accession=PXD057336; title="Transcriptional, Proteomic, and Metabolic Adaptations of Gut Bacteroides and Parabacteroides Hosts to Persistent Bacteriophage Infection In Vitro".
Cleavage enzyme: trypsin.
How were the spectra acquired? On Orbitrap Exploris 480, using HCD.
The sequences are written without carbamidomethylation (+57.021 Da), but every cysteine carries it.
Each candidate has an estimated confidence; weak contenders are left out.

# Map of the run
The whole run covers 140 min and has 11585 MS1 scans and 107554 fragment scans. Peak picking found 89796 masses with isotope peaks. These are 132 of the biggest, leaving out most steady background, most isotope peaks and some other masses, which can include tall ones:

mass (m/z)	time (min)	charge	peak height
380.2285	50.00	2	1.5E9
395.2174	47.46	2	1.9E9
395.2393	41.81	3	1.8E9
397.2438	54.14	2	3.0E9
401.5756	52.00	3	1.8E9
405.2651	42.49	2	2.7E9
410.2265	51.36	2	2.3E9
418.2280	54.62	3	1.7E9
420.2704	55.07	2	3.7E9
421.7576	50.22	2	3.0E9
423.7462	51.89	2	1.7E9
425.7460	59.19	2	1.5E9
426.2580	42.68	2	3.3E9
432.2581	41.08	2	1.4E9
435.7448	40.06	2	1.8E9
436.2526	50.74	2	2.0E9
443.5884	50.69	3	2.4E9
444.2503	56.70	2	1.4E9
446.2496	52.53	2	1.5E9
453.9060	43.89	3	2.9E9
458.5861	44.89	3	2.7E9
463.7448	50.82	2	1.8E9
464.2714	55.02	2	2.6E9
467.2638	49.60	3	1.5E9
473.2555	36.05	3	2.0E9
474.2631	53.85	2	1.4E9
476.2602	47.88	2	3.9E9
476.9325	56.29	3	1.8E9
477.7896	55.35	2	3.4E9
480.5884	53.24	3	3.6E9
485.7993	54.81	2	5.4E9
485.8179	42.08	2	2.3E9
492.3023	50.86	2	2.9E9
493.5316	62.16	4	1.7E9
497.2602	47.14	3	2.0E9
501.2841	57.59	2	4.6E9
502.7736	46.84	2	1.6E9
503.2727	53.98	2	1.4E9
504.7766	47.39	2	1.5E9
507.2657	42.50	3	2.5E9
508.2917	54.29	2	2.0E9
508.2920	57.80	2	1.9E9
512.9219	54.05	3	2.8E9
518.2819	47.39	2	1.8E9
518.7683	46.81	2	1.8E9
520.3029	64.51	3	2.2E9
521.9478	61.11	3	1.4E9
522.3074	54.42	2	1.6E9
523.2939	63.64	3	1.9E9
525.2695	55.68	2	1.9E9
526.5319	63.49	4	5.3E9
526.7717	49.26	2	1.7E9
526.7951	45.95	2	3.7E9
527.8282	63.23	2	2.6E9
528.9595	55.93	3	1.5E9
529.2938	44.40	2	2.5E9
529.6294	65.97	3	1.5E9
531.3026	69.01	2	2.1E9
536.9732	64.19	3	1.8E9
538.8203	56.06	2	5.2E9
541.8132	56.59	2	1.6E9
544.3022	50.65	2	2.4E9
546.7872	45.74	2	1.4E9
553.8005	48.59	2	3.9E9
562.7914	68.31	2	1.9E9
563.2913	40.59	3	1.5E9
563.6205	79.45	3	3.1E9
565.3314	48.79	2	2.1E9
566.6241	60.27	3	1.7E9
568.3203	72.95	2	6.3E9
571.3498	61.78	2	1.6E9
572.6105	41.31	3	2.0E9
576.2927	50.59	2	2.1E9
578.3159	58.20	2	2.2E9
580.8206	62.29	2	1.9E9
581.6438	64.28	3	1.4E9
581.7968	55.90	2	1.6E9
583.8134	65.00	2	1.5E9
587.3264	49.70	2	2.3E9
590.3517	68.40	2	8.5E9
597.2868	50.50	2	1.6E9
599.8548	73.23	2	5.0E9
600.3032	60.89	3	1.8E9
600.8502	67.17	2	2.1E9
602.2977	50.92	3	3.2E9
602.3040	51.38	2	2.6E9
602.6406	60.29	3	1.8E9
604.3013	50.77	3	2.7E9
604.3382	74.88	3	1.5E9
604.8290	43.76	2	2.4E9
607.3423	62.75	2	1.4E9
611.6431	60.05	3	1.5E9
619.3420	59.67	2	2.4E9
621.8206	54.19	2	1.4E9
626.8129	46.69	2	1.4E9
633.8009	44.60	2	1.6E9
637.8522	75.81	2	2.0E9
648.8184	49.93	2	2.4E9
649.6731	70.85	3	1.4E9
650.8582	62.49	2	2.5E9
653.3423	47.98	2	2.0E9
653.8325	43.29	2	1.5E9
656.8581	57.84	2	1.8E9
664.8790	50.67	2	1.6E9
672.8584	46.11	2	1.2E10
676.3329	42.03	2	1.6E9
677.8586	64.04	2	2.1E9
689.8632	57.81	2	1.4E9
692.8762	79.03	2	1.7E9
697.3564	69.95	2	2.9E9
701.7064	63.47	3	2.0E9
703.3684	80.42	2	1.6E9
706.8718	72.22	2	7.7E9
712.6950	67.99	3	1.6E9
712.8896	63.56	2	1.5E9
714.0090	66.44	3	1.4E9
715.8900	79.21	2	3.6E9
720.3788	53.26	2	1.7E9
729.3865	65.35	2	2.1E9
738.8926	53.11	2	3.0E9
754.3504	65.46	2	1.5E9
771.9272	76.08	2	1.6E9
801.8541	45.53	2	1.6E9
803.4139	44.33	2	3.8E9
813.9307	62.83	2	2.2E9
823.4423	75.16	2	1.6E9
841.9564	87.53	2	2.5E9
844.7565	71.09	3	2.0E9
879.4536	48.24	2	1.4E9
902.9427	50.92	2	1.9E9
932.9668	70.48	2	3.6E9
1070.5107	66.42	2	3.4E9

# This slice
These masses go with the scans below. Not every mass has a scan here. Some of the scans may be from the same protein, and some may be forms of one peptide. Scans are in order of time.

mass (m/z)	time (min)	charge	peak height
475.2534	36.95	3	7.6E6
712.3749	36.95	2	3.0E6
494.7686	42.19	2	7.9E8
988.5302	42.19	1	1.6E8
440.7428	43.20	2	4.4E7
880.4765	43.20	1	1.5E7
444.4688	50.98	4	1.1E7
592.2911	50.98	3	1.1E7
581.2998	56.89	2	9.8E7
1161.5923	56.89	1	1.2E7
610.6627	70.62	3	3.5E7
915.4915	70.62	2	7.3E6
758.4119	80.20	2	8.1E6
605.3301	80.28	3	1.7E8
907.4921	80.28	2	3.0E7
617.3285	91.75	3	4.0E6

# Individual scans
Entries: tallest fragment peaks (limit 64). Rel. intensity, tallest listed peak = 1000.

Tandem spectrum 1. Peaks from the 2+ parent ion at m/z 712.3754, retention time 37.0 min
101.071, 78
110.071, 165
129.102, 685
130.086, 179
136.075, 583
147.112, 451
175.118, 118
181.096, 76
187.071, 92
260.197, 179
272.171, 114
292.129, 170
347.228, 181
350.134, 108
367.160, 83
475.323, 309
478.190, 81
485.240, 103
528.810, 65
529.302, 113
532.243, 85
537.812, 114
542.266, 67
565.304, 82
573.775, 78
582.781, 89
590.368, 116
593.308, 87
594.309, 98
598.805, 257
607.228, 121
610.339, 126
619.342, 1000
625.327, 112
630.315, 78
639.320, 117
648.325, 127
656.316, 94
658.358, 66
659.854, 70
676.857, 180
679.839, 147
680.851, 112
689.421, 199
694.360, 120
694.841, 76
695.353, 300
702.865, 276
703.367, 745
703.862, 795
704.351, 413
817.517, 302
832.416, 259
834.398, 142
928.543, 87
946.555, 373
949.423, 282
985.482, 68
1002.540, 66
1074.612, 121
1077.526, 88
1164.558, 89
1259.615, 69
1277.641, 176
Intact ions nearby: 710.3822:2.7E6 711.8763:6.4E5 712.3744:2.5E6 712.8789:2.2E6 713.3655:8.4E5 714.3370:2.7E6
Interpreted peaks: 101.071 -> Imm-Q, 129.102 -> y1-H2O, 130.086 -> y1-NH3, 136.075 -> Imm-Y, 147.112 -> y1, 187.071 -> b2, 260.197 -> y2, 292.129 -> internal YQ, 347.228 -> y3, 350.134 -> b3, 475.323 -> y4, 478.190 -> b4, 528.810 -> y9-H2O++, 529.302 -> y9-NH3++, 537.812 -> y9++, 573.775 -> b10-H2O++, 582.781 -> b10++, 607.228 -> b5, 610.339 -> y10-H2O++, 619.342 -> y10++, 630.315 -> b11-H2O++, 639.320 -> b11++, 676.857 -> y11++, 689.421 -> y6, 703.367 -> parent-H2O++, 703.862 -> parent-NH3++, 817.517 -> y7, 834.398 -> b7, 928.543 -> y8-H2O, 946.555 -> y8, 949.423 -> b8, 1074.612 -> y9, 1077.526 -> b9, 1164.558 -> b10, 1259.615 -> b11-H2O, 1277.641 -> b11
Peptide call: ADYQEKVDKSLK, 99%
Source protein: Trigger factor (tig, A0A414ZV32, Bacteroides intestinalis)

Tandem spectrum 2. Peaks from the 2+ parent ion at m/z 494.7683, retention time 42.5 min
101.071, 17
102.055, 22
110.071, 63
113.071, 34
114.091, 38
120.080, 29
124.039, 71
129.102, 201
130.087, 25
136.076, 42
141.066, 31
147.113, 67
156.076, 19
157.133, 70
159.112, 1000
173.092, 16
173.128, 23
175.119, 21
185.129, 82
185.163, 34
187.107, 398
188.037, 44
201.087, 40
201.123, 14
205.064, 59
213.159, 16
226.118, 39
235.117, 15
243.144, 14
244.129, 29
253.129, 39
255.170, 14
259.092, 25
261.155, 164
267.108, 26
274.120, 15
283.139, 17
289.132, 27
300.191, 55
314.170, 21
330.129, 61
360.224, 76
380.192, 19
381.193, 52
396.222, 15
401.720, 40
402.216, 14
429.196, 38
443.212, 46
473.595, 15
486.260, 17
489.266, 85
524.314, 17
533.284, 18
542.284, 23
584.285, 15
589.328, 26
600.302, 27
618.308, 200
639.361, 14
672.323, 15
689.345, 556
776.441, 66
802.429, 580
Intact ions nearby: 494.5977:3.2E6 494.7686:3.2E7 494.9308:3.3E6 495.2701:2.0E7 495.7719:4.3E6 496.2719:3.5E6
Interpreted peaks: 102.055 -> Imm-E, 129.102 -> y1-H2O, 130.087 -> y1-NH3, 147.113 -> y1, 157.133 -> internal IA-CO, 159.112 -> a2, 173.092 -> internal AE-CO, 185.129 -> internal IA, 185.163 -> internal VI-CO, 187.107 -> b2, 201.087 -> internal AE, 213.159 -> internal VI, 243.144 -> y2-H2O, 244.129 -> y2-NH3, 259.092 -> internal EE, 261.155 -> y2, 300.191 -> b3, 314.170 -> internal IAE, 330.129 -> internal AEE, 360.224 -> y3, 401.720 -> y7++, 429.196 -> internal AEEV, 443.212 -> internal IAEE, 486.260 -> parent-NH3++, 489.266 -> y4, 600.302 -> y5-H2O, 618.308 -> y5, 672.323 -> y6-NH3, 689.345 -> y6, 802.429 -> y7
Peptide call: SVIAEEVNK, 99%
Source protein: Trigger factor (tig, A0A414ZV32, Bacteroides intestinalis)

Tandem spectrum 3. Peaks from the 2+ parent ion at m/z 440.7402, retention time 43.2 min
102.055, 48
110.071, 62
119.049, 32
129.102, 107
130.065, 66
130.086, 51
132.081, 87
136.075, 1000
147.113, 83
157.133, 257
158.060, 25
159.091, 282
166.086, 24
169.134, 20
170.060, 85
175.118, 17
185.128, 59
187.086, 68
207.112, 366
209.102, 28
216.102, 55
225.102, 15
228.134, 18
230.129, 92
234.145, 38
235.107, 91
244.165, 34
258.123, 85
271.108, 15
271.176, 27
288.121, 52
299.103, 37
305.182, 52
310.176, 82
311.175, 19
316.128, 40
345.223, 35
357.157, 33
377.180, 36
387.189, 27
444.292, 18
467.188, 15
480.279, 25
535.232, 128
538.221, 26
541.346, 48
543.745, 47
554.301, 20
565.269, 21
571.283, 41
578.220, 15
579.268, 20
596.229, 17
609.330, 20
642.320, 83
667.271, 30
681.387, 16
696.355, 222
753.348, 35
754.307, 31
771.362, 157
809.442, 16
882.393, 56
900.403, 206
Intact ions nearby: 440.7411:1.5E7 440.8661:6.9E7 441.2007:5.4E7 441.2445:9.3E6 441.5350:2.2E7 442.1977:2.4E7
Interpreted peaks: 102.055 -> Imm-E, 129.102 -> y1-H2O, 130.086 -> y1-NH3, 136.075 -> Imm-Y, 147.113 -> y1, 157.133 -> a2, 185.128 -> b2, 244.165 -> a3, 288.121 -> internal SEA, 310.176 -> y2, 387.189 -> internal SEAV, 480.279 -> y4, 696.355 -> y6, 809.442 -> y7
Peptide call: ALSEAVYK, 99%
Source protein: Trigger factor (tig, A0A414ZV32, Bacteroides intestinalis)
Another precursor seems to contribute: YAWEEAEHASK, charge 3, m/z 440.87; its peaks: 234.145 -> y2, 235.107 -> b2, 305.182 -> y3, 571.283 -> y5, 642.320 -> y6, 771.362 -> y7, 900.403 -> y8

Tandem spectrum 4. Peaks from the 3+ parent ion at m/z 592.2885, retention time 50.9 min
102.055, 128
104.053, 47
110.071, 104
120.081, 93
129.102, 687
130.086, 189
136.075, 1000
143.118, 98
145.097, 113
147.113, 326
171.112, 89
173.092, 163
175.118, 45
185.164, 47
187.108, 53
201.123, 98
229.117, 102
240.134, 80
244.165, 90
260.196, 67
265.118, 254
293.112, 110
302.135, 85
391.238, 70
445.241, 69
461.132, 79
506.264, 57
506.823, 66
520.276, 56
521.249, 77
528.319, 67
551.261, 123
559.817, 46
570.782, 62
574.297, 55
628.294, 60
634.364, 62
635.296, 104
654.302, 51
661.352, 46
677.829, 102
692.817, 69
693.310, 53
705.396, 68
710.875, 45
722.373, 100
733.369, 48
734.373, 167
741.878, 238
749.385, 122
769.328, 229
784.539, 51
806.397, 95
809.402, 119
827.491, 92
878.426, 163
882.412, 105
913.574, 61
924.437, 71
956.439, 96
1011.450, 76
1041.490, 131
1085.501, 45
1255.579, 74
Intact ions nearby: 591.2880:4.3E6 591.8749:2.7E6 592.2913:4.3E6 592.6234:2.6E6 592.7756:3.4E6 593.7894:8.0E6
Interpreted peaks: 102.055 -> Imm-E, 104.053 -> Imm-M, 129.102 -> y1-H2O, 130.086 -> y1-NH3, 136.075 -> Imm-Y, 147.113 -> y1, 260.196 -> y2, 265.118 -> a2, 293.112 -> b2, 391.238 -> y3, 506.264 -> y4, 520.276 -> b4, 521.249 -> y8++, 570.782 -> y9++, 628.294 -> y10++, 634.364 -> y5, 635.296 -> b5, 677.829 -> y11++, 692.817 -> b11++, 733.369 -> y12-NH3++, 734.373 -> b6, 741.878 -> y12++, 749.385 -> y6, 806.397 -> y13++, 878.426 -> y7, 1041.490 -> y8, 1255.579 -> y10
Peptide call: YEKVDVYEDKDMLK, 99%
Source protein: Trigger factor (tig, A0A414ZV32, Bacteroides intestinalis)

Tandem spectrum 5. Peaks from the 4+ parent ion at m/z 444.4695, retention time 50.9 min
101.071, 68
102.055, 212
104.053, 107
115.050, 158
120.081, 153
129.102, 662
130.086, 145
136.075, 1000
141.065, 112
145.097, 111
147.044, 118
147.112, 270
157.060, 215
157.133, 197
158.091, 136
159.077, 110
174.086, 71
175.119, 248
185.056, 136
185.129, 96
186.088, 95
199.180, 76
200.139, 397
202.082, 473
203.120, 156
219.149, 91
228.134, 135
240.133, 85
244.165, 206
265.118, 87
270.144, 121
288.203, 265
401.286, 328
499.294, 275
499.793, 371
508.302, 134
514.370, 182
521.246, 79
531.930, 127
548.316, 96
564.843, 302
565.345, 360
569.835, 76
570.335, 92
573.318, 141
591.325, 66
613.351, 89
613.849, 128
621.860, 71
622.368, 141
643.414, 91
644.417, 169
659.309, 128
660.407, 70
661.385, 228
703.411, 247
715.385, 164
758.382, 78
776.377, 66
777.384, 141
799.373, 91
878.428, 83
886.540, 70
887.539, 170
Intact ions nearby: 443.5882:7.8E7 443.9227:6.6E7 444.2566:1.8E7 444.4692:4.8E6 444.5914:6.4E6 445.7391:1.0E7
Same neutral mass as scan 4, at another charge and at about the same time. Recurring here: scan 4's y1, y7 and y8++.
Interpreted peaks: 102.055 -> Imm-E, 104.053 -> Imm-M, 129.102 -> y1-H2O, 130.086 -> y1-NH3, 136.075 -> Imm-Y, 147.112 -> y1, 265.118 -> a2, 521.246 -> y8++, 878.428 -> y7
Peptide call: YEKVDVYEDKDMLK, 60%
Source protein: Trigger factor (tig, A0A414ZV32, Bacteroides intestinalis), if the peptide is right
Another precursor seems to contribute: SNIQDKELILR, charge 3, m/z 443.59; its peaks: 175.119 -> y1, 202.082 -> b2, 288.203 -> y2, 401.286 -> y3, 514.370 -> y4, 643.414 -> y5, 886.540 -> y7

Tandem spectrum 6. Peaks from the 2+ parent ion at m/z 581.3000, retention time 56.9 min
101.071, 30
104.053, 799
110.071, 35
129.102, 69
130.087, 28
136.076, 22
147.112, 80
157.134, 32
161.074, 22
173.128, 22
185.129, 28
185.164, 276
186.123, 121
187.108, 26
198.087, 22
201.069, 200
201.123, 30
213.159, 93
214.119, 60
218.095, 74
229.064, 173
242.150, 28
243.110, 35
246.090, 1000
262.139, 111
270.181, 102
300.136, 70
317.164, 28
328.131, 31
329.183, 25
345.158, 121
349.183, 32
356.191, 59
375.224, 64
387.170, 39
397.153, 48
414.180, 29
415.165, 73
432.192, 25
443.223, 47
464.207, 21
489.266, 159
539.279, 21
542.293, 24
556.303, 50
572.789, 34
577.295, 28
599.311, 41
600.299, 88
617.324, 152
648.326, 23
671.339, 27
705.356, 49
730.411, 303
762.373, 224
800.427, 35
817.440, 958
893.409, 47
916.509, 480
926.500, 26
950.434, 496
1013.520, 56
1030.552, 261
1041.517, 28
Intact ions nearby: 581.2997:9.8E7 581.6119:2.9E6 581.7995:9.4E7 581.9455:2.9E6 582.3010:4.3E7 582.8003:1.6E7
Interpreted peaks: 101.071 -> Imm-Q, 104.053 -> Imm-M, 129.102 -> y1-H2O, 130.087 -> y1-NH3, 147.112 -> y1, 173.128 -> internal SL-CO, 186.123 -> internal NV-CO, 187.108 -> internal VS, 201.123 -> internal SL, 214.119 -> internal NV, 218.095 -> a2, 229.064 -> b2-NH3, 242.150 -> internal LQ, 243.110 -> internal QN, 246.090 -> b2, 262.139 -> y2, 317.164 -> a3, 328.131 -> b3-NH3, 329.183 -> internal SLQ, 345.158 -> b3, 356.191 -> internal LQN, 375.224 -> y3, 414.180 -> b4-H2O, 415.165 -> b4-NH3, 432.192 -> b4, 443.223 -> internal SLQN, 489.266 -> y4, 572.789 -> parent-NH3++, 599.311 -> y5-H2O, 600.299 -> y5-NH3, 617.324 -> y5, 730.411 -> y6, 817.440 -> y7, 916.509 -> y8, 1013.520 -> y9-NH3, 1030.552 -> y9
Peptide call: MNVSLQNIDK, 99%
Source protein: Trigger factor (tig, A0A414ZV32, Bacteroides intestinalis)
Another precursor seems to contribute: VIGMGGALDSSR, charge 2, m/z 581.80; its peaks: 213.159 -> b2, 270.181 -> b3, 349.183 -> y3, 464.207 -> y4, 577.295 -> y5, 648.326 -> y6, 705.356 -> y7, 762.373 -> y8, 893.409 -> y9, 950.434 -> y10

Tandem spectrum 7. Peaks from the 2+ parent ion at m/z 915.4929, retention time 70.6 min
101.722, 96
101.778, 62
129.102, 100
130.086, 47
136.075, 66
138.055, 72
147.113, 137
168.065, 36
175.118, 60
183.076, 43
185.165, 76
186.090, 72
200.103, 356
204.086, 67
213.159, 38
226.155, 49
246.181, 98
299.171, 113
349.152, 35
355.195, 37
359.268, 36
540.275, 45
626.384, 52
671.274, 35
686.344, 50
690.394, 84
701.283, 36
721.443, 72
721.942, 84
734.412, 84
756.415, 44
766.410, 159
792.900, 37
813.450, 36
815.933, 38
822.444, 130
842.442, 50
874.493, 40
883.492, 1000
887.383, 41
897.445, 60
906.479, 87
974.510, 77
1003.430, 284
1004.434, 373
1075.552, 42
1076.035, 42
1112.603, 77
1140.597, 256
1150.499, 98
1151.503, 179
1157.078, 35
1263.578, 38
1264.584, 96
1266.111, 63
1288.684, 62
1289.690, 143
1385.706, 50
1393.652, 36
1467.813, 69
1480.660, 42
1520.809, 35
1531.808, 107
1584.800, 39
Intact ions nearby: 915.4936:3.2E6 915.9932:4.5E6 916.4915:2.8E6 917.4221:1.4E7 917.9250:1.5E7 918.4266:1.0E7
Interpreted peaks: 129.102 -> y1-H2O, 130.086 -> y1-NH3, 147.113 -> y1, 183.076 -> b2-NH3, 200.103 -> b2, 246.181 -> y2, 299.171 -> b3, 359.268 -> y3, 626.384 -> y6-CH4SO, 734.412 -> y14-CH4SO++, 756.415 -> b7, 766.410 -> y14++, 792.900 -> b15++, 842.442 -> b16++, 883.492 -> parent-CH4SO++, 906.479 -> parent-H2O++, 1112.603 -> a11, 1140.597 -> b11, 1467.813 -> y14-CH4SO, 1520.809 -> b15-CH4SO, 1531.808 -> y14, 1584.800 -> b15
Peptide call: AQVPGFRPGMVPM(ox)SLVK, 90%
Source protein: Trigger factor (tig, A0A414ZV32, Bacteroides intestinalis)
Another precursor seems to contribute: ANYSELFPSEEEAADR, charge 2, m/z 914.40; its peaks: 175.118 -> y1, 349.152 -> b3, 1003.430 -> y9, 1150.499 -> y10, 1263.578 -> y11

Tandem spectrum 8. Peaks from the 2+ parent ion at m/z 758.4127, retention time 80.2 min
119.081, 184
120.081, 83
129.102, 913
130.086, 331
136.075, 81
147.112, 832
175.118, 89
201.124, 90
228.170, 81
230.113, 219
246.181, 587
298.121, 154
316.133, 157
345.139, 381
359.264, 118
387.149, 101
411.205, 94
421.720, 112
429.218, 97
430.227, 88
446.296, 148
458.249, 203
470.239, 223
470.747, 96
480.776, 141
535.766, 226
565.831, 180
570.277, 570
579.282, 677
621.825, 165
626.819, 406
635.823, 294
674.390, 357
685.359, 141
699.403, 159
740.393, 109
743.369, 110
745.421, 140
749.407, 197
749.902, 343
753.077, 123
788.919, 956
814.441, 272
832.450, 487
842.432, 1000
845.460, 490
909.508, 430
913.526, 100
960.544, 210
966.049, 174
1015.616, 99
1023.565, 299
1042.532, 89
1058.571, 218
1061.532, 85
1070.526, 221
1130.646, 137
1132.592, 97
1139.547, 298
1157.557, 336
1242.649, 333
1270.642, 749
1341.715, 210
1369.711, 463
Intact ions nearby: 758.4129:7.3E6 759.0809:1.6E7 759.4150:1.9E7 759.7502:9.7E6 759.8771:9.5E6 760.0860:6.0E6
Against scan 7, this peptide measures about 314.16 Da lighter. The peaks in common include that scan's y1, y2 and y3. Moved by the same mass, divided by the ion's charge: scan 7's b15 to 1270.642 (b12 here), b15++ to 635.823 (b12++ here), b16++ to 685.359 (b13++ here).
Interpreted peaks: 120.081 -> Imm-F, 129.102 -> y1-H2O, 130.086 -> y1-NH3, 147.112 -> y1, 201.124 -> internal SL, 228.170 -> y2-H2O, 246.181 -> y2, 298.121 -> internal PMS-H2O, 316.133 -> internal PMS, 359.264 -> y3, 421.720 -> b8++, 429.218 -> internal PMSL, 446.296 -> y4, 458.249 -> b4, 535.766 -> b10++, 570.277 -> b11-H2O++, 579.282 -> b11++, 626.819 -> b12-H2O++, 635.823 -> b12++, 674.390 -> y6, 685.359 -> b13++, 743.369 -> b7, 749.407 -> parent-H2O++, 749.902 -> parent-NH3++, 814.441 -> a8, 842.432 -> b8, 1042.532 -> a10, 1058.571 -> y10, 1070.526 -> b10, 1139.547 -> b11-H2O, 1157.557 -> b11, 1242.649 -> a12, 1270.642 -> b12, 1341.715 -> a13, 1369.711 -> b13
Peptide call: PGFRPGMVPMSLVK, 99%
Source protein: Trigger factor (tig, A0A414ZV32, Bacteroides intestinalis)

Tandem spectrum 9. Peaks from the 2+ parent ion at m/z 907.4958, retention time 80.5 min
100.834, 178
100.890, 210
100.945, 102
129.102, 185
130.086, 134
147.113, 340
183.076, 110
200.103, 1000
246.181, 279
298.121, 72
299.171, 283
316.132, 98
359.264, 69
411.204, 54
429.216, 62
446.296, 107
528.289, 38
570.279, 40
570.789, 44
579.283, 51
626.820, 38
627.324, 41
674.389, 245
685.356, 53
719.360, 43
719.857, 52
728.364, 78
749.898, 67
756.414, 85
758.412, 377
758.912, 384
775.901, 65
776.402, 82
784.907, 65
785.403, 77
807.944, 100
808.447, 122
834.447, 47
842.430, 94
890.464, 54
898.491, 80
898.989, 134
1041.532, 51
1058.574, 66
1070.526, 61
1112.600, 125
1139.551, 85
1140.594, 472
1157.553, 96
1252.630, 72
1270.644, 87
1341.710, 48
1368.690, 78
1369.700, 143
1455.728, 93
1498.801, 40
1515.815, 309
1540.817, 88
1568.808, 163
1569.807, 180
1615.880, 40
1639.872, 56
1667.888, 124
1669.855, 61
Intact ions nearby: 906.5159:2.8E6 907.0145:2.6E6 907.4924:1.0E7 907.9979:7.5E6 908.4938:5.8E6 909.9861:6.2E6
Compared with scan 7, this peptide measures about 15.99 Da lighter. The peaks in common include scan 7's b2, b3, b7, b11, y1, y2 and y3. Shifted by that mass, divided by the ion's charge: scan 7's b15 to 1568.808, b15++ to 784.907, b16++ to 834.447, y14 to 1515.815, y14++ to 758.412.
Interpreted peaks: 129.102 -> y1-H2O, 130.086 -> y1-NH3, 147.113 -> y1, 183.076 -> b2-NH3, 200.103 -> b2, 246.181 -> y2, 298.121 -> internal PMS-H2O, 299.171 -> b3, 316.132 -> internal PMS, 359.264 -> y3, 429.216 -> internal PMSL, 446.296 -> y4, 674.389 -> y6, 719.360 -> b14-H2O++, 719.857 -> b14-NH3++, 728.364 -> b14++, 749.898 -> y14-NH3++, 756.414 -> b7, 758.412 -> y14++, 758.912 -> y14++ isotope, 775.901 -> b15-H2O++, 776.402 -> b15-H2O++ isotope, 784.907 -> b15++, 785.403 -> b15++ isotope, 807.944 -> y15++, 808.447 -> y15++ isotope, 834.447 -> b16++, 898.491 -> parent-H2O++, 898.989 -> parent-H2O++ isotope, 1041.532 -> b10, 1058.574 -> y10, 1112.600 -> a11, 1140.594 -> b11, 1368.690 -> b13, 1455.728 -> b14, 1498.801 -> y14-NH3, 1515.815 -> y14, 1540.817 -> a15, 1568.808 -> b15, 1569.807 -> b15 isotope, 1639.872 -> a16, 1667.888 -> b16
Peptide call: AQVPGFRPGMVPMSLVK, 99%
Source protein: Trigger factor (tig, A0A414ZV32, Bacteroides intestinalis)

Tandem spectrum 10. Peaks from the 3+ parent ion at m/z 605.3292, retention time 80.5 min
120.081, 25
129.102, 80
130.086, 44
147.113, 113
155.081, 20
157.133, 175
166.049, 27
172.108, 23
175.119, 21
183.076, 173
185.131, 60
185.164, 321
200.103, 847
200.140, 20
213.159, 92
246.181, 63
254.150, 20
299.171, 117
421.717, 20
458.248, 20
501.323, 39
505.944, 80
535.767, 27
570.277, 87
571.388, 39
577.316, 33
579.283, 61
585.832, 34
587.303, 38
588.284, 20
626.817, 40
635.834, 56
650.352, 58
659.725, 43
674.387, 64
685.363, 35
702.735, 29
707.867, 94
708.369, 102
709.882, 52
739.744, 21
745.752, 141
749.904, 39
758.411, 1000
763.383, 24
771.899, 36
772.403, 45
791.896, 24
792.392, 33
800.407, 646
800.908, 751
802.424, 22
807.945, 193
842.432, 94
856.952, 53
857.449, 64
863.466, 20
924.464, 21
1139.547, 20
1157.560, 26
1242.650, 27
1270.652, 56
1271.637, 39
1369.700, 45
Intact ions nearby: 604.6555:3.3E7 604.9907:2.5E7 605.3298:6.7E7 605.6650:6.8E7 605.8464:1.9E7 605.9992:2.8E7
Same neutral mass as scan 9, in a different charge state and at about the same time. The peaks in common include that scan's b2, b3, y1, y2, y6, y14++ and y15++.
Interpreted peaks: 120.081 -> Imm-F, 129.102 -> y1-H2O, 130.086 -> y1-NH3, 147.113 -> y1, 155.081 -> internal PG, 172.108 -> a2, 183.076 -> b2-NH3, 185.164 -> internal LV-CO, 200.103 -> b2, 213.159 -> internal LV, 246.181 -> y2, 254.150 -> internal VPG, 299.171 -> b3, 458.248 -> internal PGFR, 505.944 -> y14+++, 674.387 -> y6, 709.882 -> y13++, 749.904 -> y14-NH3++, 758.411 -> y14++, 807.945 -> y15++, 863.466 -> y16-NH3++
Peptide call: AQVPGFRPGMVPMSLVK, 90%
Source protein: Trigger factor (tig, A0A414ZV32, Bacteroides intestinalis)

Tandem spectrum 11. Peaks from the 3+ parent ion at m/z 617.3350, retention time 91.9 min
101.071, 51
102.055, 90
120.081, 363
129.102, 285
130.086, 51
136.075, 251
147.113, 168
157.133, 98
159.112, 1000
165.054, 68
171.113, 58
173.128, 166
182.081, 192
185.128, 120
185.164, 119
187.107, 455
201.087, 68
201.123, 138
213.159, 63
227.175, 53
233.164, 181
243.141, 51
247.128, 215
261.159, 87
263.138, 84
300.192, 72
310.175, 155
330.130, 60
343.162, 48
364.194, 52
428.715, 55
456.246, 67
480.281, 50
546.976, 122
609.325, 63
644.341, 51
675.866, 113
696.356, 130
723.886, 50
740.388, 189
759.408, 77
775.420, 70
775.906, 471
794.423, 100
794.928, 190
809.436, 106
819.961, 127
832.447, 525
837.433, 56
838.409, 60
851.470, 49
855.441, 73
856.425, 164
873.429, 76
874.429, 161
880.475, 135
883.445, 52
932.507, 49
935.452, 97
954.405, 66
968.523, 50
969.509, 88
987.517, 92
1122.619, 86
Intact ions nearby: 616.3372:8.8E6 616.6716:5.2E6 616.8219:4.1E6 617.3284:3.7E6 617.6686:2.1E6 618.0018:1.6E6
Against scan 2, this peptide measures about 861.46 Da heavier. Recurring here: scan 2's b2, b3 and y1. Shifted by that mass, divided by the ion's charge: scan 2's y2 to 1122.619 (y10 here), y7++ to 832.447 (y15++ here).
Interpreted peaks: 102.055 -> Imm-E, 129.102 -> y1-H2O, 130.086 -> y1-NH3, 136.075 -> Imm-Y, 147.113 -> y1, 157.133 -> internal IA-CO, 159.112 -> a2, 171.113 -> internal AV, 173.128 -> internal LS-CO, 185.128 -> internal IA, 185.164 -> internal VI-CO, 187.107 -> b2, 201.087 -> internal AE, 201.123 -> internal LS, 213.159 -> internal VI, 263.138 -> internal VY, 300.192 -> b3, 310.175 -> y2, 330.130 -> internal AEE, 343.162 -> internal EVN, 480.281 -> y4, 609.325 -> y5, 675.866 -> y12++, 696.356 -> y6, 740.388 -> y13++, 775.906 -> y14++, 809.436 -> y7, 832.447 -> y15++, 880.475 -> y8, 1122.619 -> y10
Peptide call: SVIAEEVNKALSEAVYK, 99%
Source protein: Trigger factor (tig, A0A414ZV32, Bacteroides intestinalis)

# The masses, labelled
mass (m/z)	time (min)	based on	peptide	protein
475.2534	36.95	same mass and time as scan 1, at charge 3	ADYQEKVDKSLK	tig
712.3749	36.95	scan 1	ADYQEKVDKSLK	tig
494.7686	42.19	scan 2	SVIAEEVNK	tig
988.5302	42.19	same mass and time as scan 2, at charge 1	SVIAEEVNK	tig
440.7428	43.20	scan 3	ALSEAVYK	tig
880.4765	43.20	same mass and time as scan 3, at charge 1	ALSEAVYK	tig
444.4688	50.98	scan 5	YEKVDVYEDKDMLK (uncertain)	tig, if the peptide is right
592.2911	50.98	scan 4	YEKVDVYEDKDMLK	tig
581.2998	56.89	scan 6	MNVSLQNIDK	tig
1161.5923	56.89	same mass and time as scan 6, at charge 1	MNVSLQNIDK	tig
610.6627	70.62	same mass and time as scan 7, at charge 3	AQVPGFRPGMVPM(ox)SLVK	tig
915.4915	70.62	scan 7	AQVPGFRPGMVPM(ox)SLVK	tig
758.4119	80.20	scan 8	PGFRPGMVPMSLVK	tig
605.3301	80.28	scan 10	AQVPGFRPGMVPMSLVK	tig
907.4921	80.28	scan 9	AQVPGFRPGMVPMSLVK	tig
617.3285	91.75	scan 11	SVIAEEVNKALSEAVYK	tig

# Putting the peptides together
- Scans 1, 2, 3, 4, 6, 7, 8, 9, 10 and 11: 8 peptides of Trigger factor (tig, A0A414ZV32, Bacteroides intestinalis). These scans cover residues 1-10, 22-33, 39-55, 61-77 and 156-169 of its 451 residues. Scan 5 may belong here too.